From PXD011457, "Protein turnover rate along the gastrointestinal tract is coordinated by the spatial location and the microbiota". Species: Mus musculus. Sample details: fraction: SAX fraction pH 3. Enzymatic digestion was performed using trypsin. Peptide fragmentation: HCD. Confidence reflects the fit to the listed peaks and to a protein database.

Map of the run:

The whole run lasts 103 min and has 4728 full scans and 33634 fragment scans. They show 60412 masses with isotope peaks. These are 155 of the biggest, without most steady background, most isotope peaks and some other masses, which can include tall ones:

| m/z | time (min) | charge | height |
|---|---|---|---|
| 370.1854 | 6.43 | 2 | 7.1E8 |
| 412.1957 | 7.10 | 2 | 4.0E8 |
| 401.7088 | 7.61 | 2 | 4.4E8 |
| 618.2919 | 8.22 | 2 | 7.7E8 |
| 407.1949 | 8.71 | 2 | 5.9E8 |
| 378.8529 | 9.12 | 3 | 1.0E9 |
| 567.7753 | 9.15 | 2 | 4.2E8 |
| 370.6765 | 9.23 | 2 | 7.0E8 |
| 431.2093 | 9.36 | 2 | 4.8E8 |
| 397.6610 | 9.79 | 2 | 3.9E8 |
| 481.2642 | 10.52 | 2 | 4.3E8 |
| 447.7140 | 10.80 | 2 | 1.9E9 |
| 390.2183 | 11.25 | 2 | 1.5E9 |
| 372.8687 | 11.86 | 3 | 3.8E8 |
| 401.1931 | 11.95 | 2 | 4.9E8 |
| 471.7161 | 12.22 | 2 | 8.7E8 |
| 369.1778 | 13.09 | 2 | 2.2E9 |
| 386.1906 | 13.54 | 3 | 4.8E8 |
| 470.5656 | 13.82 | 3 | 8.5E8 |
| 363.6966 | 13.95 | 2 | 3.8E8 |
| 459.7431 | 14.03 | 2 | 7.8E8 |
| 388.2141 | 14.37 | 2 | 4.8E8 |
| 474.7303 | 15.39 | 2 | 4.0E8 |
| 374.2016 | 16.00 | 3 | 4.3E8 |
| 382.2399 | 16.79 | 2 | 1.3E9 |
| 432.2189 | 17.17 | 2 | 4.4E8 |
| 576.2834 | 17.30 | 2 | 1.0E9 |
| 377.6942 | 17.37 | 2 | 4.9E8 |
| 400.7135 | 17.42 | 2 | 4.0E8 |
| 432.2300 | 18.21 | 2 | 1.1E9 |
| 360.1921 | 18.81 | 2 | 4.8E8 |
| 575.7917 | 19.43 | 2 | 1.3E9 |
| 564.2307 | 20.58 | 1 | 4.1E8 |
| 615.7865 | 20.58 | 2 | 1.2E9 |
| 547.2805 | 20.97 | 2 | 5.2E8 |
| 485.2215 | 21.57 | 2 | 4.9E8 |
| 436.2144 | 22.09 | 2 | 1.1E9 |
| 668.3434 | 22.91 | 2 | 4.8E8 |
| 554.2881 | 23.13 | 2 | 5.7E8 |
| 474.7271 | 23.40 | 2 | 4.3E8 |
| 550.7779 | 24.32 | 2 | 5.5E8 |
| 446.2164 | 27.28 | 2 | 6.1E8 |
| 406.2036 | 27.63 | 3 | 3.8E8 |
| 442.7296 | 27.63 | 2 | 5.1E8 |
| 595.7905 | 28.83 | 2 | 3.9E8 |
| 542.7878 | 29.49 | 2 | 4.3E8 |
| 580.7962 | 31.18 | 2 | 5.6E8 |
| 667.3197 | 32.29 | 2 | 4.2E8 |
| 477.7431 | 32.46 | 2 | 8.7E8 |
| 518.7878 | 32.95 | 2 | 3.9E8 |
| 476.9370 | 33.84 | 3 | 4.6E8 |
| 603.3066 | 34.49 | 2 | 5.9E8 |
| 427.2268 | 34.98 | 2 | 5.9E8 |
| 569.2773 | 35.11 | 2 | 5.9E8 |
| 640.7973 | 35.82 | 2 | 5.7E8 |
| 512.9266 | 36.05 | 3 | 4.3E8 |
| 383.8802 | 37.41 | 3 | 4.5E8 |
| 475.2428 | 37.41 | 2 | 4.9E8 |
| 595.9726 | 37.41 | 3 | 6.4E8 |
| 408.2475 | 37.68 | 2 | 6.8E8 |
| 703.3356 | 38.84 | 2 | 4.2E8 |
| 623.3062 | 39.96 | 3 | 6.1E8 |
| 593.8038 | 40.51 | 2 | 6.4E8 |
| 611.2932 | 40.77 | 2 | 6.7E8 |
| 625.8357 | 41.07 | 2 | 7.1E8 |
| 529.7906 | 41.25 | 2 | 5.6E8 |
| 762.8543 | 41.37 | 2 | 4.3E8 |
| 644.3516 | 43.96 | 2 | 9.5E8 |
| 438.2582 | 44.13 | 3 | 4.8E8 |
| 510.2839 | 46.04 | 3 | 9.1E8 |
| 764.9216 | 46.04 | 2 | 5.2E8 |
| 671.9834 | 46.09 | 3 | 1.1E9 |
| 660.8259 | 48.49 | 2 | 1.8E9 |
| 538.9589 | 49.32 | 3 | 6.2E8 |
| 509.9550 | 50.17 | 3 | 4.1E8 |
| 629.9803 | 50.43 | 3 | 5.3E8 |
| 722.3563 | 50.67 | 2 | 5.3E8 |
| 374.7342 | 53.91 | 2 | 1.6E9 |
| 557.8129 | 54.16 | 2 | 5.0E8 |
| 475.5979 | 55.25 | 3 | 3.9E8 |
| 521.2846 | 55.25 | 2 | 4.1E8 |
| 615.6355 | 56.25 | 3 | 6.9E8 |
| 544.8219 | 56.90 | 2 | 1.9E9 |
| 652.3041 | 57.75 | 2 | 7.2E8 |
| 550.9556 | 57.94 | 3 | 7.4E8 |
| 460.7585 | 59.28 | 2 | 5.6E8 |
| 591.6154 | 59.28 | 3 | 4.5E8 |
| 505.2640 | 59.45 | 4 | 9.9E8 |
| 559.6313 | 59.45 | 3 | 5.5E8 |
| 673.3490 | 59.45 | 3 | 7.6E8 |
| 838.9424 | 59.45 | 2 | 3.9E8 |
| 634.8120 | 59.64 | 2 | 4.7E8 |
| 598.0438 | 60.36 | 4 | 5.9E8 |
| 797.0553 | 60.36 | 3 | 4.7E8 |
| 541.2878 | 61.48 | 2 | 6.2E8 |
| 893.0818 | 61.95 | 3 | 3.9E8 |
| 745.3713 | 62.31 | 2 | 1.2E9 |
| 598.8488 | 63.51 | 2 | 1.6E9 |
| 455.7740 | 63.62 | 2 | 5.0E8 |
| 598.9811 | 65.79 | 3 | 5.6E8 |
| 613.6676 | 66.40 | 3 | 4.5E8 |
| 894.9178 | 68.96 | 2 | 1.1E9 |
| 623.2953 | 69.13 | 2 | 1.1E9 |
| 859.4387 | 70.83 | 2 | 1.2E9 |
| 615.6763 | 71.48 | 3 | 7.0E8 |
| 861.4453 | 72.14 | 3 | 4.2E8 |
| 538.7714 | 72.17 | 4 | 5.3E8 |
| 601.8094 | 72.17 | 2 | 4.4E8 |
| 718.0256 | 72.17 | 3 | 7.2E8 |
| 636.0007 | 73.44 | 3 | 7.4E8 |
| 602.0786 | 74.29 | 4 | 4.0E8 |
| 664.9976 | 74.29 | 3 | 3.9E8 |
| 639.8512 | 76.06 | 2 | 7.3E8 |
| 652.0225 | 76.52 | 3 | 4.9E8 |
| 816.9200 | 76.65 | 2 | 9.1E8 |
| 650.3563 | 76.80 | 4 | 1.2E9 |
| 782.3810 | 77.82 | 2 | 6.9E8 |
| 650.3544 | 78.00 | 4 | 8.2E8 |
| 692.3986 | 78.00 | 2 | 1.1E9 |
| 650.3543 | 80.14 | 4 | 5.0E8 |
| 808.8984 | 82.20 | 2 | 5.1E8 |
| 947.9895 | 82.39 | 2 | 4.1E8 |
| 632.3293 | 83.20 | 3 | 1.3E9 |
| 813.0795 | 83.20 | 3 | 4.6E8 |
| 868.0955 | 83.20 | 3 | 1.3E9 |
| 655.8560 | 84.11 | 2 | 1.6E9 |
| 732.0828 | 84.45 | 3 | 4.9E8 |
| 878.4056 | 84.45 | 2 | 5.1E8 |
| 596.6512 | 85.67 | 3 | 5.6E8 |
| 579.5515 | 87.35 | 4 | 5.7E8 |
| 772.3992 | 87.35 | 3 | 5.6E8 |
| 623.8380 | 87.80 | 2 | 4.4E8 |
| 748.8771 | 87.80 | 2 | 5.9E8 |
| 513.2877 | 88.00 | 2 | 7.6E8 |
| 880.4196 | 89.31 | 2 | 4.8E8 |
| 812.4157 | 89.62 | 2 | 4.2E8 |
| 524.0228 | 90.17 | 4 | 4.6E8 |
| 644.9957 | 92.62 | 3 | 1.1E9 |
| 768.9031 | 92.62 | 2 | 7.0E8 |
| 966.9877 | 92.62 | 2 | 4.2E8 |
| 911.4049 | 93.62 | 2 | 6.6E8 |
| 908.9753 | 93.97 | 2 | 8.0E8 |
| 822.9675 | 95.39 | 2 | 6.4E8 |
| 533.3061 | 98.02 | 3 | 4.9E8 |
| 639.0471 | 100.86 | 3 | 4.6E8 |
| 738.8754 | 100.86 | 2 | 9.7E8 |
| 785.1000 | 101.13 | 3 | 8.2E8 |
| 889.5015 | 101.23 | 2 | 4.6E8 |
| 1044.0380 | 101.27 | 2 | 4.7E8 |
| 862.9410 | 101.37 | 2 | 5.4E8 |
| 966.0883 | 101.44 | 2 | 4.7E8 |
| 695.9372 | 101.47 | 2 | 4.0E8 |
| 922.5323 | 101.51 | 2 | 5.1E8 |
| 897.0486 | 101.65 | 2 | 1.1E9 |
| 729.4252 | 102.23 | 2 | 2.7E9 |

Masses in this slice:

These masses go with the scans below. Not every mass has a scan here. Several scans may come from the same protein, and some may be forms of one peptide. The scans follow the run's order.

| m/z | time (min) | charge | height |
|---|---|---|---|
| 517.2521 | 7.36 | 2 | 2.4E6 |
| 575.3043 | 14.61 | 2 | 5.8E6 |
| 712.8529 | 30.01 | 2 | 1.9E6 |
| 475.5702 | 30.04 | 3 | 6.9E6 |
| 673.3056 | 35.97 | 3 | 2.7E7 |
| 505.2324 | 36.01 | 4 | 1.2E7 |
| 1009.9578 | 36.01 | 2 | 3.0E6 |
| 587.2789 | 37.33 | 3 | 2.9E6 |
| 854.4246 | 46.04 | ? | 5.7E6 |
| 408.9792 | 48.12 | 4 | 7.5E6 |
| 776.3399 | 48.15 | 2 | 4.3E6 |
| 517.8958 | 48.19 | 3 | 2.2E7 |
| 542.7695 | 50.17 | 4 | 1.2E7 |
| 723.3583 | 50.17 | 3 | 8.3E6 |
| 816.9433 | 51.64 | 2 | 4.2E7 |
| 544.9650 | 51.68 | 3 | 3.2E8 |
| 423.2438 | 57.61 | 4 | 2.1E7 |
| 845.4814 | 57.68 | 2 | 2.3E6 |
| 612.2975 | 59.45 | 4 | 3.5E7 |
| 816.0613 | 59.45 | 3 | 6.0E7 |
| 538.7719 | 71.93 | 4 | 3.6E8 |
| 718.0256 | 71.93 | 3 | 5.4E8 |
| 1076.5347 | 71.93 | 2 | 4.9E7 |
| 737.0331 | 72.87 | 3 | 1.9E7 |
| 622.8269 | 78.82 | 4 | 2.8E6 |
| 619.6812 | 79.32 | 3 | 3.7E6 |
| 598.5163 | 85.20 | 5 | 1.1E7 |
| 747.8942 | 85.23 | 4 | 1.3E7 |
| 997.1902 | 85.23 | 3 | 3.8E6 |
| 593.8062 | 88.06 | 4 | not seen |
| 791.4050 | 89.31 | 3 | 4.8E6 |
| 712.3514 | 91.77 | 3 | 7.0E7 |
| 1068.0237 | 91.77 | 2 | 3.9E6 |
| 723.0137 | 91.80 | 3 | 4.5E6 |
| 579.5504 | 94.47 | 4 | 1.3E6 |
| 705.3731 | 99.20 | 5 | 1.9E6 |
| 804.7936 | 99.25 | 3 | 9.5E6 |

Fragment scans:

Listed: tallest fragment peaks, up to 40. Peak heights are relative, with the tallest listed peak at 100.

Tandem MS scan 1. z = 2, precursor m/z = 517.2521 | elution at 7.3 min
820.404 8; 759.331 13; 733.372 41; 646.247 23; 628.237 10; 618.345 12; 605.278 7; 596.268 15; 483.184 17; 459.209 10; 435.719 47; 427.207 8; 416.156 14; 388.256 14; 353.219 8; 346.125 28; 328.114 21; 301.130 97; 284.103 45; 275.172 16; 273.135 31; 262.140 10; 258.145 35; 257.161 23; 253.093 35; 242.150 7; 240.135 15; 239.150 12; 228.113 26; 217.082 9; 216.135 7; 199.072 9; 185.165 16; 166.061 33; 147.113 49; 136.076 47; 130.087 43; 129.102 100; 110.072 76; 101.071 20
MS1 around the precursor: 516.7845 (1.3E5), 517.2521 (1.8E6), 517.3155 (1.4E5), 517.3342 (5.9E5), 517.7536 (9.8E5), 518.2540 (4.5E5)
Peak annotations: 147.113 y_1 +K, 275.172 y_2 +Q, 388.256 y_3 +L, 618.345 y_5 +TE, 733.372 y_6 +D, 435.719 y_7^2+ +H, 301.130 b_2 +YH, 416.156 b_3 +D, 646.247 b_5 +TE, 759.331 b_6 +L, 129.102 y_1-18, 130.087 y_1-17, 257.161 y_2-18, 258.145 y_2-17, 427.207 y_7-17^2+, 628.237 b_5-18, 273.135 a_2, 199.072 internal DT-18, 217.082 internal DT, 242.150 internal LQ, 253.093 internal HD, 328.114 internal DTE-18, 346.125 internal DTE, 459.209 internal DTEL, 483.184 internal HDTE, 101.071 imm(Q), 110.072 imm(H), 136.076 imm(Y)
Suggested sequence: YHDTELQK, very strong, 99%

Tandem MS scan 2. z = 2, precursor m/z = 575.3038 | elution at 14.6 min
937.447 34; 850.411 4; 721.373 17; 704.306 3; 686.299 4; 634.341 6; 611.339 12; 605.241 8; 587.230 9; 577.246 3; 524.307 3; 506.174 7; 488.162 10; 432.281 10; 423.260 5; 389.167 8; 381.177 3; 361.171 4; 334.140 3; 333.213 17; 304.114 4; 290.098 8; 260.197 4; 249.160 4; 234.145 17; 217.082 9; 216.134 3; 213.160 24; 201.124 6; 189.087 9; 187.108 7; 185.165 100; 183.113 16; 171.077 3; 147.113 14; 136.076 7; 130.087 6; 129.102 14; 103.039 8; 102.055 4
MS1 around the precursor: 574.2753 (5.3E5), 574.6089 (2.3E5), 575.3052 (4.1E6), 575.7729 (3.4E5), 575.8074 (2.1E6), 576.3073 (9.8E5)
Peak annotations: 147.113 y_1 +K, 234.145 y_2 +S, 333.213 y_3 +V, 432.281 y_4 +V, 634.341 y_6 +SD, 721.373 y_7 +S, 850.411 y_8 +E, 937.447 y_9 +S, 213.160 b_2 +LV, 129.102 y_1-18, 130.087 y_1-17, 216.134 y_2-18, 185.165 a_2, 187.108 internal VS, 189.087 internal SE-28, 217.082 internal SE, 290.098 internal SSD, 304.114 internal SES, 389.167 internal SSDV, 102.055 imm(E)
Suggested sequence: LVSESSDVVSK, very strong, 99%

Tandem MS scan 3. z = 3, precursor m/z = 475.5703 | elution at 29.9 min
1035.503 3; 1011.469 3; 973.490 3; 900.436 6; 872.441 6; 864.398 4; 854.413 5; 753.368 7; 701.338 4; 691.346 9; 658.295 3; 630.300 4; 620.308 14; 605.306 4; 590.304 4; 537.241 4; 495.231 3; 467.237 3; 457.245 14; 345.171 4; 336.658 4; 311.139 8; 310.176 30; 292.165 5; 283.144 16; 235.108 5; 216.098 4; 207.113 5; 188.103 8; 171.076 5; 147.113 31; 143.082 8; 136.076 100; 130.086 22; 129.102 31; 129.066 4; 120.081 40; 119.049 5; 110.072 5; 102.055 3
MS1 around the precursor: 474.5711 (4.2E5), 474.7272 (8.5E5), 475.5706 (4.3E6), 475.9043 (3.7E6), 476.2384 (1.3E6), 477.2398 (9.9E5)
Peak annotations: 147.113 y_1 +K, 310.176 y_2 +Y, 457.245 y_3 +F, 620.308 y_4 +Y, 691.346 y_5 +A, 854.413 y_6 +Y, 605.306 y_9^2+ +ARQ, 216.098 b_2 +NT, 129.102 y_1-18, 130.086 y_1-17, 292.165 y_2-18, 188.103 a_2, 207.113 internal YA-28, 235.108 internal YA, 283.144 internal YF-28, 311.139 internal YF, 120.081 imm(F), 136.076 imm(Y)
Suggested sequence: NTARQYAYFYK, very strong, 99%

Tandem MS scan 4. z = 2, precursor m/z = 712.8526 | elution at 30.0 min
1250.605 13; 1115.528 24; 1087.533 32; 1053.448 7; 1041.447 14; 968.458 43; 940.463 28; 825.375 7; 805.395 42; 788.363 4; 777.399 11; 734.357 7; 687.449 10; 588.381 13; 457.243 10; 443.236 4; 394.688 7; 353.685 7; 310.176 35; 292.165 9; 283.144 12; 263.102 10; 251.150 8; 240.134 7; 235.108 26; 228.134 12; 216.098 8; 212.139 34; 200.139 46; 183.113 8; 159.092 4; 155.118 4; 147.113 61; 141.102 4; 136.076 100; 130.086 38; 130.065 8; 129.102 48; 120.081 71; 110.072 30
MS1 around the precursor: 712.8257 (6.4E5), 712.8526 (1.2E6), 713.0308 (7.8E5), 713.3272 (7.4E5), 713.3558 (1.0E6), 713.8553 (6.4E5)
The same neutral mass as scan 3, in a different charge state and at about the same time. Shared peaks include scan 3's b_2, y_1, y_2 and y_3.
Peak annotations: 147.113 y_1 +K, 310.176 y_2 +Y, 457.243 y_3 +F, 216.098 b_2 +NT, 443.236 b_4 +AR, 734.357 b_6 +QY, 805.395 b_7 +A, 968.458 b_8 +Y, 1115.528 b_9 +F, 129.102 y_1-18, 130.086 y_1-17, 292.165 y_2-18, 788.363 b_7-17, 394.688 b_7-17^2+, 777.399 a_7, 940.463 a_8, 1087.533 a_9, 235.108 internal YA, 120.081 imm(F), 136.076 imm(Y)
Suggested sequence: NTARQYAYFYK, very strong, 99%

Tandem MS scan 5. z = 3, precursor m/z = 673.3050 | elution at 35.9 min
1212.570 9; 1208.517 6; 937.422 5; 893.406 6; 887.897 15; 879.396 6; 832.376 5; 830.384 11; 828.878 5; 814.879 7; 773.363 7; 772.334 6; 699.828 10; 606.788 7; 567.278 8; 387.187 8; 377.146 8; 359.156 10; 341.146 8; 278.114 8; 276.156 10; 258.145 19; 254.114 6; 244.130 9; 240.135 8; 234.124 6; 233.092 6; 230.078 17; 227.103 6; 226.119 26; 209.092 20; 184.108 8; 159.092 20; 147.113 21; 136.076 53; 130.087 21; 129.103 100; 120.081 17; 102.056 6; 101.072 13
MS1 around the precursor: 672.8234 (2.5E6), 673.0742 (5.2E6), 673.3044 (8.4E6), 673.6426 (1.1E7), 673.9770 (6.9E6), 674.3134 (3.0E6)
Peak annotations: 147.113 y_1 +K, 276.156 y_2 +E, 567.278 y_4 +YQ, 1212.570 y_9, 606.788 y_9^2+, 699.828 y_10^2+ +W, 773.363 y_11^2+ +F, 830.384 y_12^2+ +N, 887.897 y_13^2+ +D, 244.130 b_2 +DK, 359.156 b_3 +D, 129.103 y_1-18, 130.087 y_1-17, 258.145 y_2-18, 387.187 y_3-17, 226.119 b_2-18, 227.103 b_2-17, 341.146 b_3-18, 230.078 internal DN, 377.146 internal DNF, 101.072 imm(Q), 102.056 imm(E), 120.081 imm(F), 136.076 imm(Y), 159.092 imm(W)
Suggested sequence: DKDNFWMTRQEYQEK, very strong, 99%

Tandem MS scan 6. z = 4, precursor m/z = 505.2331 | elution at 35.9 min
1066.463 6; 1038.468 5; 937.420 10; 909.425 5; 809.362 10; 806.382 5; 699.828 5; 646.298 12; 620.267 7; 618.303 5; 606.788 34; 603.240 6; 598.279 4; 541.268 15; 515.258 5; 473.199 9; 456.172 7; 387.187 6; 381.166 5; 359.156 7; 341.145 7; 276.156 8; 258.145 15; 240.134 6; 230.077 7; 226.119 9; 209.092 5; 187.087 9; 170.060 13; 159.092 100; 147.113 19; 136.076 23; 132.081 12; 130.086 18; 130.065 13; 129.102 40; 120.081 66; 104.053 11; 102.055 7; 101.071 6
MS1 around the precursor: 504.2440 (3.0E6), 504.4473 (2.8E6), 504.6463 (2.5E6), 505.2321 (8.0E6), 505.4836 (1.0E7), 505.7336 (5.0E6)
Same neutral mass as scan 5, in a different charge state and at about the same time. Recurring here: scan 5's b_3, y_1, y_2, y_9^2+ and y_10^2+.
Peak annotations: 147.113 y_1 +K, 276.156 y_2 +E, 541.268 y_8^2+, 606.788 y_9^2+ +M, 699.828 y_10^2+ +W, 359.156 b_3 +DKD, 473.199 b_4 +N, 620.267 b_5 +F, 129.102 y_1-18, 130.086 y_1-17, 258.145 y_2-18, 387.187 y_3-17, 598.279 y_9-17^2+, 226.119 b_2-18, 341.145 b_3-18, 456.172 b_4-17, 603.240 b_5-17, 230.077 internal DN, 515.258 internal TRQE, 101.071 imm(Q), 102.055 imm(E), 104.053 imm(M), 120.081 imm(F), 136.076 imm(Y), 159.092 imm(W)
Suggested sequence: DKDNFWMTRQEYQEK, very strong, 99%

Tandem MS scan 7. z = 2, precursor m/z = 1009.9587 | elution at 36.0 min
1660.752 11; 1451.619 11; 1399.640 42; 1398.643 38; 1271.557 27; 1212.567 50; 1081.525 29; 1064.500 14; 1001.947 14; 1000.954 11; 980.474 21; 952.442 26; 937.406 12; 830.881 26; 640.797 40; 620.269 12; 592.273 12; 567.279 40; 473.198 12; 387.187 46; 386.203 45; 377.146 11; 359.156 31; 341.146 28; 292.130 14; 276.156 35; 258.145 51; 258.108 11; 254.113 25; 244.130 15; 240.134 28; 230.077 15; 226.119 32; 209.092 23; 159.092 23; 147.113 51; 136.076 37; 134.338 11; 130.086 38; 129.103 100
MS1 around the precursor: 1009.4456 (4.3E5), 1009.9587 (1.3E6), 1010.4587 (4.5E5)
Peak annotations: 147.113 y_1 +K, 276.156 y_2 +E, 567.279 y_4 +YQ, 980.474 y_7 +RQE, 1081.525 y_8 +T, 1212.567 y_9 +M, 1398.643 y_10 +W, 244.130 b_2 +DK, 359.156 b_3 +D, 473.198 b_4 +N, 620.269 b_5 +F, 1451.619 b_11, 129.103 y_1-18, 130.086 y_1-17, 258.145 y_2-18, 386.203 y_3-18, 387.187 y_3-17, 1064.500 y_8-17, 226.119 b_2-18, 341.146 b_3-18, 592.273 a_5, 1000.954 precursor-17^2+, 230.077 internal DN, 258.108 internal QE, 292.130 internal YQ, 377.146 internal DNF, 136.076 imm(Y), 159.092 imm(W), 1399.640 y_10 iso1
Suggested sequence: DKDNFWMTRQEYQEK at M+1, very strong, 99%

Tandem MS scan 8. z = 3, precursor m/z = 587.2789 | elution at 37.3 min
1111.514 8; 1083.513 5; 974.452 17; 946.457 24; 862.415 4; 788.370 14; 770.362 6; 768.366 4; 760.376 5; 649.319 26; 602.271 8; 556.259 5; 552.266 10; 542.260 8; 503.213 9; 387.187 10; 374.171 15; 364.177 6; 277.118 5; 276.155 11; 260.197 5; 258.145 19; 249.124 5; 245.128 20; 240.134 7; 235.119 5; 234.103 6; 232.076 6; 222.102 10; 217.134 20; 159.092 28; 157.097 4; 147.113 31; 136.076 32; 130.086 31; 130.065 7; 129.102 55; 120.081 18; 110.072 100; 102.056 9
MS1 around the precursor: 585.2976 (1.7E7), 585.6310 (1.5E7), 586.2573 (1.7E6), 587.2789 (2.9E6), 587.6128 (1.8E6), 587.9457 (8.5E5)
Peak annotations: 147.113 y_1 +K, 276.155 y_2 +E, 552.266 y_4 +FE, 649.319 y_5 +P, 232.076 b_2 +AC(cam), 602.271 b_5 +VRD, 788.370 b_7 +VS, 974.452 b_8 +W, 1111.514 b_9 +H, 556.259 b_9^2+, 129.102 y_1-18, 130.086 y_1-17, 258.145 y_2-18, 387.187 y_3-18, 768.366 y_6-18, 235.119 b_4-18^2+, 770.362 b_7-18, 760.376 a_7, 946.457 a_8, 1083.513 a_9, 217.134 internal PF-28, 245.128 internal PF, 249.124 internal FE-28, 277.118 internal FE, 374.171 internal PFE, 503.213 internal PFEE, 102.056 imm(E), 110.072 imm(H), 120.081 imm(F), 159.092 imm(W)
Suggested sequence: AC(cam)VRDVSWHPFEEK, very strong, 99%

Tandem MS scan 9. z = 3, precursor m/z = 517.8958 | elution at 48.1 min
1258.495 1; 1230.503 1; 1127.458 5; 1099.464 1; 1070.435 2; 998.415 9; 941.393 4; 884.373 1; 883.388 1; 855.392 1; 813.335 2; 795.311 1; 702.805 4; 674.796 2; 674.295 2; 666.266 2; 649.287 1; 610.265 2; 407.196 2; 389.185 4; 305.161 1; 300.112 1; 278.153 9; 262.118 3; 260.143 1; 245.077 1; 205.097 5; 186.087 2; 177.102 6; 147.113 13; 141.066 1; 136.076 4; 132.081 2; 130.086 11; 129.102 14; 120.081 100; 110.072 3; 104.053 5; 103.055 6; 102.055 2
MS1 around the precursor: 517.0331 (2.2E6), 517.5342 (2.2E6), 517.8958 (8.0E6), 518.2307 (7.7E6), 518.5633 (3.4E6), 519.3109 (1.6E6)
Peak annotations: 147.113 y_1 +K, 278.153 y_2 +M, 407.196 y_3 +E, 610.265 y_9^2+, 674.295 y_11^2+ +GA, 702.805 y_12^2+ +G, 205.097 b_2 +FG, 262.118 b_3 +G, 129.102 y_1-18, 130.086 y_1-17, 260.143 y_2-18, 389.185 y_3-18, 177.102 a_2, 186.087 internal GGA, 245.077 internal DE, 102.055 imm(E), 104.053 imm(M), 120.081 imm(F), 136.076 imm(Y), 674.796 y_11^2+ iso1
Suggested sequence: FGGAFC(cam)RYADEMK, very strong, 99%

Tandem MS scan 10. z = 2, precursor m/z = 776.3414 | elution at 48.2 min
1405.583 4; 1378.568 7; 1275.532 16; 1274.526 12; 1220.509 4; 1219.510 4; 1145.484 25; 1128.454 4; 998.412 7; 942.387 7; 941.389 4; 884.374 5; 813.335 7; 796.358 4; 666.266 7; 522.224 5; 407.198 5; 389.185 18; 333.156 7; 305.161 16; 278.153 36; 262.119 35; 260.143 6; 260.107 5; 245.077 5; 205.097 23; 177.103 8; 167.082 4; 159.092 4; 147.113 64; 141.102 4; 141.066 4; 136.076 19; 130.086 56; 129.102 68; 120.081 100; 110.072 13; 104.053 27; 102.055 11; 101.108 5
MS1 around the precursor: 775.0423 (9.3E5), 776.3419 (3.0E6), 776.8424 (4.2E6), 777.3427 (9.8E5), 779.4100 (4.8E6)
Same neutral mass as scan 9, at another charge and at about the same time. Recurring here: scan 9's b_2, b_3, y_1, y_2 and y_3.
Peak annotations: 147.113 y_1 +K, 278.153 y_2 +M, 407.198 y_3 +E, 522.224 y_4 +D, 205.097 b_2 +FG, 262.119 b_3 +G, 333.156 b_4 +A, 796.358 b_7 +FC(cam)R, 1145.484 b_10 +YAD, 1274.526 b_11 +E, 129.102 y_1-18, 130.086 y_1-17, 260.143 y_2-18, 389.185 y_3-18, 942.387 b_8-17, 1128.454 b_10-17, 177.103 a_2, 305.161 a_4, 245.077 internal DE, 101.108 imm(K), 102.055 imm(E), 104.053 imm(M), 120.081 imm(F), 136.076 imm(Y), 1275.532 b_11 iso1
Suggested sequence: FGGAFC(cam)RYADEMK, very strong, 99%

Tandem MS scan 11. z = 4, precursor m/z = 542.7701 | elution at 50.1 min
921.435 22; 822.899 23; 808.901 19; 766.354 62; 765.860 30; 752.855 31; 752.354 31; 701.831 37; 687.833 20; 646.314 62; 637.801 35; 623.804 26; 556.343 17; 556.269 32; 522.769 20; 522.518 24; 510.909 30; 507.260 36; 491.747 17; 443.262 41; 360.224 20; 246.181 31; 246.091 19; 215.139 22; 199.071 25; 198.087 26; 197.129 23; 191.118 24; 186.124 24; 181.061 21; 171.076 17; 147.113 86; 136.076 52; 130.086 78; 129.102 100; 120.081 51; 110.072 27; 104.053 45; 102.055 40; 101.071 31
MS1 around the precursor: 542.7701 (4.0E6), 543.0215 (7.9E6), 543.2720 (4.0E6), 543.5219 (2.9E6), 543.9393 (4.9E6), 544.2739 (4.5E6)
Peak annotations: 147.113 y_1 +K, 246.181 y_2 +V, 360.224 y_3 +N, 507.260 y_4 +M(ox), 646.314 b_10^2+, 129.102 y_1-18, 130.086 y_1-17, 443.262 y_4-64, 556.343 y_5-64, 491.747 b_8-17^2+, 556.269 b_9-17^2+, 637.801 b_10-17^2+, 701.831 b_11-17^2+, 765.860 b_12-18^2+, 766.354 b_12-17^2+, 822.899 b_13-17^2+, 101.071 a_1, 102.055 imm(E), 104.053 imm(M), 136.076 imm(Y)
Suggested sequence: QDMARQLREYQELM(ox)NVK, strong, 90%

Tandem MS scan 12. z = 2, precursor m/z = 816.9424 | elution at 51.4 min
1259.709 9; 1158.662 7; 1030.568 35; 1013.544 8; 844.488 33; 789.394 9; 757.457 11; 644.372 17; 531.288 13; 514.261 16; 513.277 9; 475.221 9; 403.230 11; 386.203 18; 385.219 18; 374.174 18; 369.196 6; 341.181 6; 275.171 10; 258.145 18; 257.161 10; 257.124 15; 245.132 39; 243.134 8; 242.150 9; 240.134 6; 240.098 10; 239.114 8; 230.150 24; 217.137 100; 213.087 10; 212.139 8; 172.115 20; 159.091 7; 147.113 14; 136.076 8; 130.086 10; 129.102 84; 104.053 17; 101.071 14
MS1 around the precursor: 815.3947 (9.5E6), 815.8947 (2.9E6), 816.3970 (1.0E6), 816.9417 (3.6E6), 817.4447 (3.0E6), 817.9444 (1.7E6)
Peak annotations: 147.113 y_1 +K, 275.171 y_2 +Q, 403.230 y_3 +Q, 531.288 y_4 +Q, 644.372 y_5 +L, 757.457 y_6 +L, 844.488 y_7 +S, 1030.568 y_8 +W, 1158.662 y_9 +K, 1259.709 y_10 +T, 245.132 b_2 +ML, 374.174 b_3 +E, 475.221 b_4 +T, 789.394 b_6 +KW, 129.102 y_1-18, 130.086 y_1-17, 257.161 y_2-18, 258.145 y_2-17, 385.219 y_3-18, 386.203 y_3-17, 513.277 y_4-18, 514.261 y_4-17, 1013.544 y_8-17, 217.137 a_2, 212.139 internal TK-18, 230.150 internal TK, 242.150 internal LQ, 243.134 internal LE, 257.124 internal QQ, 101.071 imm(Q), 104.053 imm(M), 159.091 imm(W)
Suggested sequence: MLETKWSLLQQQK, very strong, 99%

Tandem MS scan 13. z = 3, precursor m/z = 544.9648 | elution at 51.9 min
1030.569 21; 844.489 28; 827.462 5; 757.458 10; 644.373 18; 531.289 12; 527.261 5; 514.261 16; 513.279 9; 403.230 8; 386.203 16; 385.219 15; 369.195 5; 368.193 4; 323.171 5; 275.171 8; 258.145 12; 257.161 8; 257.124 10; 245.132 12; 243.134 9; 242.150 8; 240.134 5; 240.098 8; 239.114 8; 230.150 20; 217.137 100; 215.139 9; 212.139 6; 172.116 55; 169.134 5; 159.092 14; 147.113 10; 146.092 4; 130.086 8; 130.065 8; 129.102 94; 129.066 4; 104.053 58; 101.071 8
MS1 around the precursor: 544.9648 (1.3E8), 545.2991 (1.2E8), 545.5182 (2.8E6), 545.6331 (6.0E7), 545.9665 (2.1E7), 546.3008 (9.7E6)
Same neutral mass as scan 12, at another charge and at about the same time. The peaks in common include scan 12's y_1, y_2, y_3, y_4, y_5, y_6, y_7 and y_8.
Peak annotations: 147.113 y_1 +K, 275.171 y_2 +Q, 403.230 y_3 +Q, 531.289 y_4 +Q, 644.373 y_5 +L, 757.458 y_6 +L, 844.489 y_7 +S, 1030.569 y_8 +W, 245.132 b_2 +ML, 129.102 y_1-18, 130.086 y_1-17, 257.161 y_2-18, 258.145 y_2-17, 385.219 y_3-18, 386.203 y_3-17, 513.279 y_4-18, 514.261 y_4-17, 827.462 y_7-17, 217.137 a_2, 212.139 internal TK-18, 215.139 internal LE-28, 230.150 internal TK, 242.150 internal LQ, 243.134 internal LE, 257.124 internal QQ, 101.071 imm(Q), 104.053 imm(M), 159.092 imm(W)
Suggested sequence: MLETKWSLLQQQK, very strong, 99%

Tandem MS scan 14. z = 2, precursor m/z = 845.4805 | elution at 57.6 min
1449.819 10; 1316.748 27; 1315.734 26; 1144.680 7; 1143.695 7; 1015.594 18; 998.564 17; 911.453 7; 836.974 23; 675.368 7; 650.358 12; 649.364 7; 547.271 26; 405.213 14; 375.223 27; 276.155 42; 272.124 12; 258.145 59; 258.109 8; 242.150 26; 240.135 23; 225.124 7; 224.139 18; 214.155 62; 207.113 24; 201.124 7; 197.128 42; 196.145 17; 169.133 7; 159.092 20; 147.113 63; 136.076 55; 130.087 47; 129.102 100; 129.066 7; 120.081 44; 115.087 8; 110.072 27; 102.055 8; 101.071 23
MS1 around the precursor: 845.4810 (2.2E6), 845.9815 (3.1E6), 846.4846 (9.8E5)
Peak annotations: 147.113 y_1 +K, 276.155 y_2 +E, 375.223 y_3 +V, 547.271 y_5 +GD, 675.368 y_6 +K, 242.150 b_2 +QL, 405.213 b_3 +Y, 1015.594 b_8, 1143.695 b_9 +K, 1315.734 b_11 +GD, 129.102 y_1-18, 130.087 y_1-17, 258.145 y_2-18, 224.139 b_2-18, 225.124 b_2-17, 998.564 b_8-17, 649.364 b_11-18^2+, 101.071 a_1, 214.155 a_2, 836.974 precursor-17^2+, 272.124 internal GDV, 102.055 imm(E), 136.076 imm(Y), 1316.748 b_11 iso1
Suggested sequence: QLYLERVLKGDVEK, very strong, 99%

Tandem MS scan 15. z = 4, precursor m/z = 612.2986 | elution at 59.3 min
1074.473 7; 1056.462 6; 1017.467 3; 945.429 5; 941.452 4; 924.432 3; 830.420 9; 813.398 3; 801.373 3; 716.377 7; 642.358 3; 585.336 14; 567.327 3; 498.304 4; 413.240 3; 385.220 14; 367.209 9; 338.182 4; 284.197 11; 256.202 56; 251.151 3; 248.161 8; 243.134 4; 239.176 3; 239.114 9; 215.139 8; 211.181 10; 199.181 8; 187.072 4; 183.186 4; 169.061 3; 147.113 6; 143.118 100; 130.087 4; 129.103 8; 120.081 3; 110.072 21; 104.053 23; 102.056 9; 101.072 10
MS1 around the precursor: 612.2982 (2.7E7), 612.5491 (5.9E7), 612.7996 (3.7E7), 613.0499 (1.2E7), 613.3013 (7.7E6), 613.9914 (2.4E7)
Peak annotations: 147.113 y_1 +K, 248.161 y_2 +T, 385.220 y_3 +H, 498.304 y_4 +I, 585.336 y_5 +S, 716.377 y_6 +M, 830.420 y_7 +N, 1017.467 y_18^2+, 284.197 b_2 +(cam)-LL, 413.240 b_3 +E, 129.103 y_1-18, 130.087 y_1-17, 367.209 y_3-18, 567.327 y_5-18, 813.398 y_7-17, 941.452 y_8-17, 143.118 a_1, 256.202 a_2, 169.061 internal EG-18, 187.072 internal EG, 215.139 internal LE-28, 239.114 internal HT, 243.134 internal LE, 251.151 internal IH, 338.182 internal SIH, 101.072 imm(Q), 102.056 imm(E), 104.053 imm(M), 110.072 imm(H)
Suggested sequence: (cam)-LLEGEESRLESGMQNMSIHTK, moderate, 70%

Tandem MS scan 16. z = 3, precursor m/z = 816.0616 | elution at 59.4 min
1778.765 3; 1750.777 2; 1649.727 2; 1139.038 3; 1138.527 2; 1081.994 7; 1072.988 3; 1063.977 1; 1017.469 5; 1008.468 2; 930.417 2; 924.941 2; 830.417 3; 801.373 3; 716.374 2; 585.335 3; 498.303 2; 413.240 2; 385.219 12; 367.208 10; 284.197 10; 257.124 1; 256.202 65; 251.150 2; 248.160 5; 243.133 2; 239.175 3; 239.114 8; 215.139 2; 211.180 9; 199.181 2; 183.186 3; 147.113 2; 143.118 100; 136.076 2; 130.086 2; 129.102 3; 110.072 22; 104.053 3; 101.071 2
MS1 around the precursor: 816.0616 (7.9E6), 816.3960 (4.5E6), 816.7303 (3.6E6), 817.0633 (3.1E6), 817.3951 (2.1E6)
Peak annotations: 147.113 y_1 +K, 248.160 y_2 +T, 385.219 y_3 +H, 498.303 y_4 +I, 585.335 y_5 +S, 716.374 y_6 +M, 830.417 y_7 +N, 1017.469 y_18^2+, 1081.994 y_19^2+ +E, 1138.527 y_20^2+ +L, 284.197 b_2 +(cam)-LL, 413.240 b_3 +E, 129.102 y_1-18, 130.086 y_1-17, 367.208 y_3-18, 1008.468 y_18-18^2+, 1072.988 y_19-18^2+, 143.118 a_1, 256.202 a_2, 215.139 internal LE-28, 239.114 internal HT, 243.133 internal LE, 251.150 internal IH, 101.071 imm(Q), 104.053 imm(M), 110.072 imm(H), 1139.038 y_20^2+ iso1
Suggested sequence: (cam)-LLEGEESRLESGMQNMSIHTK, strong, 85%

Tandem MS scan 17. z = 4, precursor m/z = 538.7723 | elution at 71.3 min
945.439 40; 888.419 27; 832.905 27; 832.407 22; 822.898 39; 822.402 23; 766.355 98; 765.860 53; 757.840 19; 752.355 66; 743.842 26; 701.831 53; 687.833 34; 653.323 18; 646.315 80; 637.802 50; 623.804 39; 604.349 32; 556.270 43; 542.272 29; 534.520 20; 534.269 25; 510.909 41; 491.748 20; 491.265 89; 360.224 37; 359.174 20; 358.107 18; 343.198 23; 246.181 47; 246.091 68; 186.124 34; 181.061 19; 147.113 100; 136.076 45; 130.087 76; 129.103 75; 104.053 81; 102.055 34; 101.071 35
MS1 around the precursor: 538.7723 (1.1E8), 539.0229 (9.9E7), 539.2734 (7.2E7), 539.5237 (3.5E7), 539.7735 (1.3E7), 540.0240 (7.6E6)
Against scan 11, this peptide measures about 15.99 Da lighter. Shared peaks include scan 11's b_10^2+, y_1, y_2 and y_3. Moved by the same mass: scan 11's y_4 to 491.265.
Peak annotations: 147.113 y_1 +K, 246.181 y_2 +V, 360.224 y_3 +N, 491.265 y_4 +M, 604.349 y_5 +L, 646.315 b_10^2+, 129.103 y_1-18, 130.087 y_1-17, 343.198 y_3-17, 358.107 b_3-17, 491.748 b_8-17^2+, 556.270 b_9-17^2+, 637.802 b_10-17^2+, 701.831 b_11-17^2+, 765.860 b_12-18^2+, 766.355 b_12-17^2+, 822.402 b_13-18^2+, 822.898 b_13-17^2+, 888.419 b_14-17^2+, 945.439 b_15-17^2+, 101.071 a_1, 534.269 precursor-18^4+, 534.520 precursor-17^4+, 246.091 internal MN, 359.174 internal LMN, 102.055 imm(E), 104.053 imm(M), 136.076 imm(Y)
Suggested sequence: QDMARQLREYQELMNVK, strong, 90%

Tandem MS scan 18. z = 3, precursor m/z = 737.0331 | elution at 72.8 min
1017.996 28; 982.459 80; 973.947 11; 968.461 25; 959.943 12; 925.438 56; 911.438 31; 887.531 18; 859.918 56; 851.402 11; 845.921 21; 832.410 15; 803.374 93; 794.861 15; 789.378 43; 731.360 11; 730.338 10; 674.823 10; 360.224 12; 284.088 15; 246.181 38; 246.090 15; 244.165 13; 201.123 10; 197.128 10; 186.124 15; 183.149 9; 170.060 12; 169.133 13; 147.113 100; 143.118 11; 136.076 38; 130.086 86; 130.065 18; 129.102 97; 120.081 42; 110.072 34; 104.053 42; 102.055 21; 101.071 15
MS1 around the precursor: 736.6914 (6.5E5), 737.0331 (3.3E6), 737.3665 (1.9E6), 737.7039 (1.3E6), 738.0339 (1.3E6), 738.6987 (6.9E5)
Peak annotations: 147.113 y_1 +K, 246.181 y_2 +V, 360.224 y_3 +N, 674.823 b_10^2+, 803.374 b_12^2+ +QE, 859.918 b_13^2+ +L, 925.438 b_14^2+ +M, 982.459 b_15^2+ +N, 129.102 y_1-18, 130.086 y_1-17, 284.088 b_2-17, 730.338 b_11-17^2+, 794.861 b_12-17^2+, 851.402 b_13-17^2+, 973.947 b_15-17^2+, 731.360 precursor-17^3+, 246.090 internal MN, 101.071 imm(Q), 102.055 imm(E), 104.053 imm(M), 136.076 imm(Y)
Suggested sequence: (cam)-QDMARQLREYQELMNVK, very weak, 15% / QD(cam)MARQLREYQELMNVK, very weak, 10%
These differ only in where the modification sits.

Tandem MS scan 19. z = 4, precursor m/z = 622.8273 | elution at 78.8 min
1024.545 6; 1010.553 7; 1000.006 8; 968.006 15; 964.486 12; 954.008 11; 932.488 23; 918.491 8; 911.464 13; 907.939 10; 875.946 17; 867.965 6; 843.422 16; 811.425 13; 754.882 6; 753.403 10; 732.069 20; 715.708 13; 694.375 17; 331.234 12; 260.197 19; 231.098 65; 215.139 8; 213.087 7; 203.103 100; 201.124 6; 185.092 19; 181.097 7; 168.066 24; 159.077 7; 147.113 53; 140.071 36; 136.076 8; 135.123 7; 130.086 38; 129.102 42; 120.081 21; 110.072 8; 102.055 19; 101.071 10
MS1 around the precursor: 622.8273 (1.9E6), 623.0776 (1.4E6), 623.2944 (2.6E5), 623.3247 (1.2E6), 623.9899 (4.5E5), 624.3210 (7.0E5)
Peak annotations: 147.113 y_1 +K, 260.197 y_2 +L, 331.234 y_3 +A, 715.708 y_18^3+, 753.403 y_19^3+ +I, 231.098 b_2 +TE, 129.102 y_1-18, 130.086 y_1-17, 213.087 b_2-18, 203.103 a_2, 201.124 internal IS, 101.071 imm(Q), 102.055 imm(E)
Suggested sequence: TEISEM(ox)NRNINRLQAEIEALK, strong, 90%

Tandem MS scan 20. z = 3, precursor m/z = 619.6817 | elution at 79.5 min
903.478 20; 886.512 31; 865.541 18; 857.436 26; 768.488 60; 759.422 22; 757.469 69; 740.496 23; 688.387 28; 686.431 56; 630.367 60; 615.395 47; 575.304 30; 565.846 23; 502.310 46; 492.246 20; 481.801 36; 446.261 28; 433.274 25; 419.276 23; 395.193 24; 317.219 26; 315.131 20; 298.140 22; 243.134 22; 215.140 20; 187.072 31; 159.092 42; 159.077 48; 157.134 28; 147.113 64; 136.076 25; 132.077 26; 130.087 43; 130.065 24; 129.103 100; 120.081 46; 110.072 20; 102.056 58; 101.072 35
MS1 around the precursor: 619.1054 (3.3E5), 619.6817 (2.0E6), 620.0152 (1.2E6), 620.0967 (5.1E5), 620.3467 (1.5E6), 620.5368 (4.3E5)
Peak annotations: 147.113 y_1 +K, 502.310 y_4 +QRA, 615.395 y_5 +L, 686.431 y_6 +A, 757.469 y_7 +A, 886.512 y_8 +E, 187.072 b_2 +DA, 315.131 b_3 +Q, 857.436 b_8, 129.103 y_1-18, 130.087 y_1-17, 159.077 a_2, 101.072 imm(Q), 102.056 imm(E)
Suggested sequence: DAQTKLAELEAALQRAK at M+1, very strong, 99%

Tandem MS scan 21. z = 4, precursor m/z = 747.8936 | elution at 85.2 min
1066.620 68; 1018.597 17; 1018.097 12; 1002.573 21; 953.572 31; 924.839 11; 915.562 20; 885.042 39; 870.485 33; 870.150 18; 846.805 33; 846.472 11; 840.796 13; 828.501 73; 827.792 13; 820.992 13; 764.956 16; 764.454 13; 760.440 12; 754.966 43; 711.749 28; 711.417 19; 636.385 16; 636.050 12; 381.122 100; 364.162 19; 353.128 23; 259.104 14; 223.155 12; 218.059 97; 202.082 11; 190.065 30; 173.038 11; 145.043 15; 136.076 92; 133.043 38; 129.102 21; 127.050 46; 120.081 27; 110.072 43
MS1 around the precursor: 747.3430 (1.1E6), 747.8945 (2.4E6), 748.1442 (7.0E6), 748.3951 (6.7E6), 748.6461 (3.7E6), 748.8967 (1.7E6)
Peak annotations: 915.562 y_8, 754.966 y_14^2+, 828.501 y_15^2+ +F, 885.042 y_16^2+ +I, 953.572 y_17^2+ +H, 636.050 y_17^3+, 1018.097 y_18^2+ +E, 1066.620 y_19^2+ +P, 711.417 y_19^3+, 760.440 y_20^3+ +F, 846.472 y_23^3+ +GSN, 870.150 y_24^3+ +A, 218.059 b_2 +C(cam)G, 381.122 b_3 +Y, 129.102 y_1-18, 133.043 a_1, 190.065 a_2, 353.128 a_3, 202.082 internal SN, 259.104 internal GSN, 364.162 internal PEH, 110.072 imm(H), 120.081 imm(F), 136.076 imm(Y), 636.385 y_17^3+ iso1, 711.749 y_19^3+ iso1, 846.805 y_23^3+ iso1, 870.485 y_24^3+ iso1, 1018.597 y_18^2+ iso1
Suggested sequence: C(cam)GYAGSNFPEHIFPALVGRPIIRSTTK, strong, 90%

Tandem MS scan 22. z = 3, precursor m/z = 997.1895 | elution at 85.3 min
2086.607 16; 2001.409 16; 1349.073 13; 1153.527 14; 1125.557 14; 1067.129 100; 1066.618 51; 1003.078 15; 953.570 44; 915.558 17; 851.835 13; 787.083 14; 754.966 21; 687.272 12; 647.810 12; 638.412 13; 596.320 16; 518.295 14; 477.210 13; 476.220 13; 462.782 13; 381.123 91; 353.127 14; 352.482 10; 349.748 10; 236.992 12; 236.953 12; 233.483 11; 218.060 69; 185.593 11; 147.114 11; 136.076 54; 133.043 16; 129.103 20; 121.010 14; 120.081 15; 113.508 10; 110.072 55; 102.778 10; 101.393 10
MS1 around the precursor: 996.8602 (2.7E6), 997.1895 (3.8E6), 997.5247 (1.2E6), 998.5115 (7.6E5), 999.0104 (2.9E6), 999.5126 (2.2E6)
Peak annotations: 147.114 y_1 +K, 915.558 y_8, 754.966 y_14^2+, 953.570 y_17^2+ +HIF, 1066.618 y_19^2+ +PE, 218.060 b_2 +C(cam)G, 381.123 b_3 +Y, 129.103 y_1-18, 133.043 a_1, 353.127 a_3, 110.072 imm(H), 120.081 imm(F), 136.076 imm(Y), 1067.129 y_19^2+ iso1
Suggested sequence: C(cam)GYAGSNFPEHIFPALVGRPIIRSTTK at M+1, strong, 90%

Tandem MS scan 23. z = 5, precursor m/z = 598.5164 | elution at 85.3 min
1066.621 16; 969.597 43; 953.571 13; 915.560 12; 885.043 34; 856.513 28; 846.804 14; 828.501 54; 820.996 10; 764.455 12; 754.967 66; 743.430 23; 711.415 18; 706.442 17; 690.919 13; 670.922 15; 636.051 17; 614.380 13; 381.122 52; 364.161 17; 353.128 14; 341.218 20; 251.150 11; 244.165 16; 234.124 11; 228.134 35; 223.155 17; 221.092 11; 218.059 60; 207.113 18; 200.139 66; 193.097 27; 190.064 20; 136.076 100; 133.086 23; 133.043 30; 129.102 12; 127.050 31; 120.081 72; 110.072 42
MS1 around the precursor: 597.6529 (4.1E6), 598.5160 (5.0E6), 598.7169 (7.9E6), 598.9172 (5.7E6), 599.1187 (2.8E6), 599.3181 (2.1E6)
The same neutral mass as scan 21, in a different charge state and at about the same time. The peaks in common include that scan's y_8, y_14^2+, y_15^2+, y_16^2+, y_17^2+, y_17^3+, y_19^2+ and y_19^3+.
Peak annotations: 915.560 y_8, 614.380 y_11^2+ +VGR, 670.922 y_12^2+ +L, 706.442 y_13^2+ +A, 754.967 y_14^2+ +P, 828.501 y_15^2+ +F, 885.043 y_16^2+ +I, 953.571 y_17^2+ +H, 636.051 y_17^3+, 1066.621 y_19^2+ +PE, 711.415 y_19^3+, 218.059 b_2 +C(cam)G, 381.122 b_3 +Y, 129.102 y_1-18, 133.043 a_1, 190.064 a_2, 353.128 a_3, 193.097 internal GY-28, 221.092 internal GY, 223.155 internal HI-28, 251.150 internal HI, 341.218 internal ALVG, 364.161 internal PEH, 110.072 imm(H), 120.081 imm(F), 136.076 imm(Y)
Suggested sequence: C(cam)GYAGSNFPEHIFPALVGRPIIRSTTK, strong, 90%

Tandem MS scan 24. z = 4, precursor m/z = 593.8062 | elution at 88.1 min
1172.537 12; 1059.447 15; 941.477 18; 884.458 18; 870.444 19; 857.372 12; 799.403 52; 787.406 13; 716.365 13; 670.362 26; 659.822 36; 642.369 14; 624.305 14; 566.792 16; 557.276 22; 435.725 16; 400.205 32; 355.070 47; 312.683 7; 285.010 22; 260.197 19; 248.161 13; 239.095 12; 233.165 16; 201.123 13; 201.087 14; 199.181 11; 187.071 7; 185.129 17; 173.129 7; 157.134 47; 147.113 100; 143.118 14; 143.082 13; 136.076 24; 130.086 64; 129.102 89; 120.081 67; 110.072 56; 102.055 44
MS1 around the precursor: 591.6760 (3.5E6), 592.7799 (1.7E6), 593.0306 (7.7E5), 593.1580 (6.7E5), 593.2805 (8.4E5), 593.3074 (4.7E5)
Peak annotations: -
Suggested sequence: unassigned

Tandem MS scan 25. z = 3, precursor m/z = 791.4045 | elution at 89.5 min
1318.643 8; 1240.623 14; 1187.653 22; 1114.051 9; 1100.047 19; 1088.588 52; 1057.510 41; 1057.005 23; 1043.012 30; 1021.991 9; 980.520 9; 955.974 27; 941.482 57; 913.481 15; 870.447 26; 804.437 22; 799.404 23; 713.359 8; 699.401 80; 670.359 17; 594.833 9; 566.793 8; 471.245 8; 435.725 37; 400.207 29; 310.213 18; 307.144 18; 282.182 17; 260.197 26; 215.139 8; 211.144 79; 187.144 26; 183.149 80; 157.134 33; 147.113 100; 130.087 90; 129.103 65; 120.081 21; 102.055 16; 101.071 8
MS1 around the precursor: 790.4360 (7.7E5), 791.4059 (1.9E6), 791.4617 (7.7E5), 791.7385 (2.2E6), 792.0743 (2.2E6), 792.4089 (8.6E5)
Peak annotations: -
Suggested sequence: no confident match

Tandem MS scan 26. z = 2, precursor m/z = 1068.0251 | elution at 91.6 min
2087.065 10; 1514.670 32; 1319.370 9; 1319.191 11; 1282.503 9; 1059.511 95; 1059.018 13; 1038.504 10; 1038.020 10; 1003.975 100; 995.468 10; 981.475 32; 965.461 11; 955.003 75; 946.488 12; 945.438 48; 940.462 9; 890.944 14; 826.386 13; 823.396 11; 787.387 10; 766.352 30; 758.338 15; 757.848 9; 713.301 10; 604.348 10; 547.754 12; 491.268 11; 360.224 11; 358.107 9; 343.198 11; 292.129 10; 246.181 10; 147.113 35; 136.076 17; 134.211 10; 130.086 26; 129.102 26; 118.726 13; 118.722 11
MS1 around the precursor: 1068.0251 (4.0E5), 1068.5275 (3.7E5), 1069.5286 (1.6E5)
Against scan 17, the neutral mass is about 17.02 Da lighter. Shared peaks include scan 17's y_1, y_2, y_3, y_4 and y_5.
Peak annotations: 147.113 y_1 +K, 246.181 y_2 +V, 360.224 y_3 +N, 491.268 y_4 +M, 604.348 y_5 +L, 358.107 b_3 +(pyro)-QDM, 713.301 b_6 +ARQ, 826.386 b_7 +L, 766.352 b_12^2+, 945.438 b_15^2+ +LMN, 129.102 y_1-18, 130.086 y_1-17, 343.198 y_3-17, 946.488 y_15-17^2+, 965.461 b_8-17, 547.754 b_9-17^2+, 1514.670 b_12-17, 1059.018 precursor-18^2+, 1059.511 precursor-17^2+, 292.129 internal YQ, 136.076 imm(Y)
Suggested sequence: (pyro)-QDMARQLREYQELMNVK, very strong, 99%

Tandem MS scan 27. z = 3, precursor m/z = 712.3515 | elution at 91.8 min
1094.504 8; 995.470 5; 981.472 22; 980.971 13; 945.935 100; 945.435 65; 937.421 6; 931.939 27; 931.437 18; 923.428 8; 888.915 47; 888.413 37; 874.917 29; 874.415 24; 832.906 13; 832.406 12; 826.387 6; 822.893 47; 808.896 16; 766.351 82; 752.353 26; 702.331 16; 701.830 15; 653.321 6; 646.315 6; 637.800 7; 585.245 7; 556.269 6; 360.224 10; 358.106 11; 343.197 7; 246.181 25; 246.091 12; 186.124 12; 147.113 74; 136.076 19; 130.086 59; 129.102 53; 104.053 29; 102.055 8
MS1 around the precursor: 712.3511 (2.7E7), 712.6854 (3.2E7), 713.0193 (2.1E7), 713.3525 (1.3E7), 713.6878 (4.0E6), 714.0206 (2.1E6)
Same neutral mass as scan 26, at another charge and at about the same time. The peaks in common include scan 26's b_3, b_7, b_12^2+, b_15^2+, y_1, y_2 and y_3.
Peak annotations: 147.113 y_1 +K, 246.181 y_2 +V, 360.224 y_3 +N, 358.106 b_3 +(pyro)-QDM, 585.245 b_5 +AR, 826.387 b_7 +QL, 556.269 b_9^2+ +RE, 637.800 b_10^2+ +Y, 701.830 b_11^2+ +Q, 766.351 b_12^2+ +E, 822.893 b_13^2+ +L, 888.413 b_14^2+ +M, 945.435 b_15^2+ +N, 129.102 y_1-18, 130.086 y_1-17, 343.197 y_3-17, 1094.504 b_9-17, 246.091 internal MN, 102.055 imm(E), 104.053 imm(M), 136.076 imm(Y), 702.331 b_11^2+ iso1, 888.915 b_14^2+ iso1, 945.935 b_15^2+ iso1
Suggested sequence: (pyro)-QDMARQLREYQELMNVK, very strong, 99%

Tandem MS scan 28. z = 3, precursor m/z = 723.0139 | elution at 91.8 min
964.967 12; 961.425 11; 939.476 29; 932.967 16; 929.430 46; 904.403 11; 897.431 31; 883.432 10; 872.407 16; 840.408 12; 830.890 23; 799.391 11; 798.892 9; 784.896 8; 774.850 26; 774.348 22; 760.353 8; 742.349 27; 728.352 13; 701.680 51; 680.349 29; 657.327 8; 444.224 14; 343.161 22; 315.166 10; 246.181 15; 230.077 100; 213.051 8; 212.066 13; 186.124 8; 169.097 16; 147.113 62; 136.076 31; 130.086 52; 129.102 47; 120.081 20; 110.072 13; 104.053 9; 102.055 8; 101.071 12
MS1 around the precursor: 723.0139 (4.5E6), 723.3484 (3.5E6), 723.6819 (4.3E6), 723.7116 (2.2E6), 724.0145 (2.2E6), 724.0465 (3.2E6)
Relative to scan 26, the neutral mass is about 31.98 Da heavier. Shared peaks include scan 26's y_1 and y_2. Moved by the same mass, divided by the ion's charge: that scan's b_15^2+ to 961.425.
Peak annotations: 147.113 y_1 +K, 246.181 y_2 +V, 774.348 b_12^2+, 830.890 b_13^2+ +L, 904.403 b_14^2+ +M(ox), 961.425 b_15^2+ +N, 129.102 y_1-18, 130.086 y_1-17, 701.680 precursor-64^3+, 101.071 imm(Q), 102.055 imm(E), 104.053 imm(M), 136.076 imm(Y), 774.850 b_12^2+ iso1
Suggested sequence: (pyro)-QDM(ox)ARQLREYQELM(ox)NVK, strong, 90%

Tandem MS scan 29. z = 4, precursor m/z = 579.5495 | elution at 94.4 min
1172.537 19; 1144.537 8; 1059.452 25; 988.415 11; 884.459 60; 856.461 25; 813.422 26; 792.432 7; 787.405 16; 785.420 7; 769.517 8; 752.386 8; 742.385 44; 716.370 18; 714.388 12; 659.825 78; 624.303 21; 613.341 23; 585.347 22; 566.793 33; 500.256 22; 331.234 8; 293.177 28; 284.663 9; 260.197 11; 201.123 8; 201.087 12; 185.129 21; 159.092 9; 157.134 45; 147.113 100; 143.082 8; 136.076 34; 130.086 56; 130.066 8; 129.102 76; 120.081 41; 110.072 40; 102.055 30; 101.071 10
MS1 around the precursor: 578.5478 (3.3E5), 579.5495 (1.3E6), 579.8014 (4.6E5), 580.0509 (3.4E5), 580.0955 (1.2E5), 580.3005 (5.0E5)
Peak annotations: 147.113 y_1 +K, 260.197 y_2 +I, 331.234 y_3 +A, 566.793 y_10^2+, 624.303 y_11^2+ +D, 659.825 y_12^2+ +A, 716.370 y_13^2+ +I, 787.405 y_15^2+ +AA, 500.256 b_5, 613.341 b_6 +L, 742.385 b_7 +E, 813.422 b_8 +A, 884.459 b_9 +A, 129.102 y_1-18, 130.086 y_1-17, 585.347 a_6, 714.388 a_7, 856.461 a_9, 143.082 internal AA, 157.134 internal AI-28, 185.129 internal AI, 201.087 internal EA, 201.123 internal SL, 101.071 imm(Q), 102.055 imm(E)
Suggested sequence: GQRASLEAAIADAEQRGEMAIK, very strong, 99%

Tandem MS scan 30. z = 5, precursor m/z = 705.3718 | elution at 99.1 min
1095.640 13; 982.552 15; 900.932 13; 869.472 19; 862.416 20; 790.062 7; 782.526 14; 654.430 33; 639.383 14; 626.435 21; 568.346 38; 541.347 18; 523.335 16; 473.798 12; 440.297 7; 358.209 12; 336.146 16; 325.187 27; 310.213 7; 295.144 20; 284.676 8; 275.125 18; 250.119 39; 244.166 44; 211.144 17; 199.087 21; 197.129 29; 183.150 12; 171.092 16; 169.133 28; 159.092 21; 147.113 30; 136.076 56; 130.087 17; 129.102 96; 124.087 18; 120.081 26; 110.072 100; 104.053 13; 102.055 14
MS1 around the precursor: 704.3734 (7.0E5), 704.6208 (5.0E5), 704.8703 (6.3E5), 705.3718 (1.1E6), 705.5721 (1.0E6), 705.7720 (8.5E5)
Peak annotations: -
Suggested sequence: unassigned

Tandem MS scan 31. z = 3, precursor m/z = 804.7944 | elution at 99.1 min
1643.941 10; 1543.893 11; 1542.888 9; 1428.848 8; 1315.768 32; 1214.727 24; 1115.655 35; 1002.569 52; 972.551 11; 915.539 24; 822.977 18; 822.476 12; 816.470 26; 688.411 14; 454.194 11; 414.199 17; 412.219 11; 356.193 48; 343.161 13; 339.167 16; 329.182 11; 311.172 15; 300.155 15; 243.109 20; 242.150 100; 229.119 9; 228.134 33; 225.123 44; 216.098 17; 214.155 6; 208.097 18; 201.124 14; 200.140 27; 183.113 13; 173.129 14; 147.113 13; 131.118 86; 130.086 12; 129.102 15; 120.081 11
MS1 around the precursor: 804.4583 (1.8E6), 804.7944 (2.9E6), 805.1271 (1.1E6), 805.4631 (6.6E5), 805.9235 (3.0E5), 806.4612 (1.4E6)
Peak annotations: 147.113 y_1 +K, 688.411 y_6, 816.470 y_7 +Q, 915.539 y_8 +V, 1002.569 y_9 +S, 1115.655 y_10 +L, 1214.727 y_11 +V, 1315.768 y_12 +T, 1428.848 y_13 +L, 1542.888 y_14 +N, 1643.941 y_15 +T, 822.476 y_15^2+, 242.150 b_2 +LQ, 356.193 b_3 +N, 129.102 y_1-18, 130.086 y_1-17, 200.140 y_2-18, 201.124 y_2-17, 225.123 b_2-17, 339.167 b_3-17, 214.155 a_2, 216.098 internal TN, 228.134 internal NL, 229.119 internal LD, 243.109 internal QN, 300.155 internal LDA, 311.172 internal LTN-18, 329.182 internal LTN, 343.161 internal NLD, 414.199 internal NLDA, 822.977 y_15^2+ iso1, 1543.893 y_14 iso1
Suggested sequence: LQNLDALTNLTVLSVQSNRLAK at M+1, very strong, 99%

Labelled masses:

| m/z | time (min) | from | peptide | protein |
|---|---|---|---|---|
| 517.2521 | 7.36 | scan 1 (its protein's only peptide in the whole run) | YHDTELQK | Gramd1b (rests on one peptide) |
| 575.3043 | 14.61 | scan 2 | LVSESSDVVSK | Krt8 (or a close relative) |
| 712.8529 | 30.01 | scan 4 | NTARQYAYFYK | Setd3 |
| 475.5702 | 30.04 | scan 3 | NTARQYAYFYK | Setd3 |
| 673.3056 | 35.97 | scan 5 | DKDNFWMTRQEYQEK | Actr2 |
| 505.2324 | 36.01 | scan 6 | DKDNFWMTRQEYQEK | Actr2 |
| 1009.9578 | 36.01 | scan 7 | DKDNFWMTRQEYQEK at M+1 | Actr2 |
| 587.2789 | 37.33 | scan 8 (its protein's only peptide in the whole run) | AC(cam)VRDVSWHPFEEK | Dcaf11 (rests on one peptide) |
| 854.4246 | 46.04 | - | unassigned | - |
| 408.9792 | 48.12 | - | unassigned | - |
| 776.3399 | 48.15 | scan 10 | FGGAFC(cam)RYADEMK | Purb |
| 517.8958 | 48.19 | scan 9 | FGGAFC(cam)RYADEMK | Purb |
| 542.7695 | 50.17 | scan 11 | QDMARQLREYQELM(ox)NVK | Krt8 (or a close relative) |
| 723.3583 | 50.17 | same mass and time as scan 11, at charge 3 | QDMARQLREYQELM(ox)NVK | Krt8 (or a close relative) |
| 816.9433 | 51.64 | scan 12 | MLETKWSLLQQQK | Krt8 (or a close relative) |
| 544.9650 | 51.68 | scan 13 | MLETKWSLLQQQK | Krt8 (or a close relative) |
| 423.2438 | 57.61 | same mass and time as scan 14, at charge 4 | QLYLERVLKGDVEK | Actr2 |
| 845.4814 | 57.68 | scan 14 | QLYLERVLKGDVEK | Actr2 |
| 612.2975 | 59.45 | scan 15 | (cam)-LLEGEESRLESGMQNMSIHTK (uncertain) | Krt8 (or a close relative), if the peptide is right |
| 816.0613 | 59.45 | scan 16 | (cam)-LLEGEESRLESGMQNMSIHTK | Krt8 (or a close relative) |
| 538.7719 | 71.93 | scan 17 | QDMARQLREYQELMNVK | Krt8 (or a close relative) |
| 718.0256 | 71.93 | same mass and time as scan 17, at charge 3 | QDMARQLREYQELMNVK | Krt8 (or a close relative) |
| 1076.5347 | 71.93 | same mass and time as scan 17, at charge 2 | QDMARQLREYQELMNVK | Krt8 (or a close relative) |
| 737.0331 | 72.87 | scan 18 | (cam)-QDMARQLREYQELMNVK (only a guess) | Krt8 (or a close relative), if the peptide is right |
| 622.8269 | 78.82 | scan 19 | TEISEM(ox)NRNINRLQAEIEALK | Krt8 (or a close relative) |
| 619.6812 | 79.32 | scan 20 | DAQTKLAELEAALQRAK at M+1 | Krt8 (or a close relative) |
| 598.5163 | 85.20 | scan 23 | C(cam)GYAGSNFPEHIFPALVGRPIIRSTTK | Actr2 |
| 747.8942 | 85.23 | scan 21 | C(cam)GYAGSNFPEHIFPALVGRPIIRSTTK | Actr2 |
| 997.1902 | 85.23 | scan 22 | C(cam)GYAGSNFPEHIFPALVGRPIIRSTTK at M+1 | Actr2 |
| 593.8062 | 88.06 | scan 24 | unassigned | - |
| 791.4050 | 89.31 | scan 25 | unassigned | - |
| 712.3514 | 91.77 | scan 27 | (pyro)-QDMARQLREYQELMNVK | Krt8 (or a close relative) |
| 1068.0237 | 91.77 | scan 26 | (pyro)-QDMARQLREYQELMNVK | Krt8 (or a close relative) |
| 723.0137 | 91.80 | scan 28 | (pyro)-QDM(ox)ARQLREYQELM(ox)NVK | Krt8 (or a close relative) |
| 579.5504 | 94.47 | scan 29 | GQRASLEAAIADAEQRGEMAIK | Krt8 (or a close relative) |
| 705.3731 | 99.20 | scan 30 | unassigned | - |
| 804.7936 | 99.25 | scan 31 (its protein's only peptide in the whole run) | LQNLDALTNLTVLSVQSNRLAK at M+1 | Ppp1r7 (rests on one peptide) |

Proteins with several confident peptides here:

- Scans 2, 11, 12, 13, 16, 17, 19, 20, 26, 27, 28 and 29: 7 peptides of Keratin, type II cytoskeletal 8 (Krt8, P11679). These scans cover residues 124-136, 311-387, 400-420 and 480-490 of its 490 residues. 1 of the peptides could also come from a close relative. Scans 15 and 18 may belong here too.
- Scans 5, 6, 7, 14, 21, 22 and 23: 3 peptides of Actin-related protein 2 (Actr2, P61161). These scans cover residues 20-46, 323-336 and 367-381 of its 394 residues.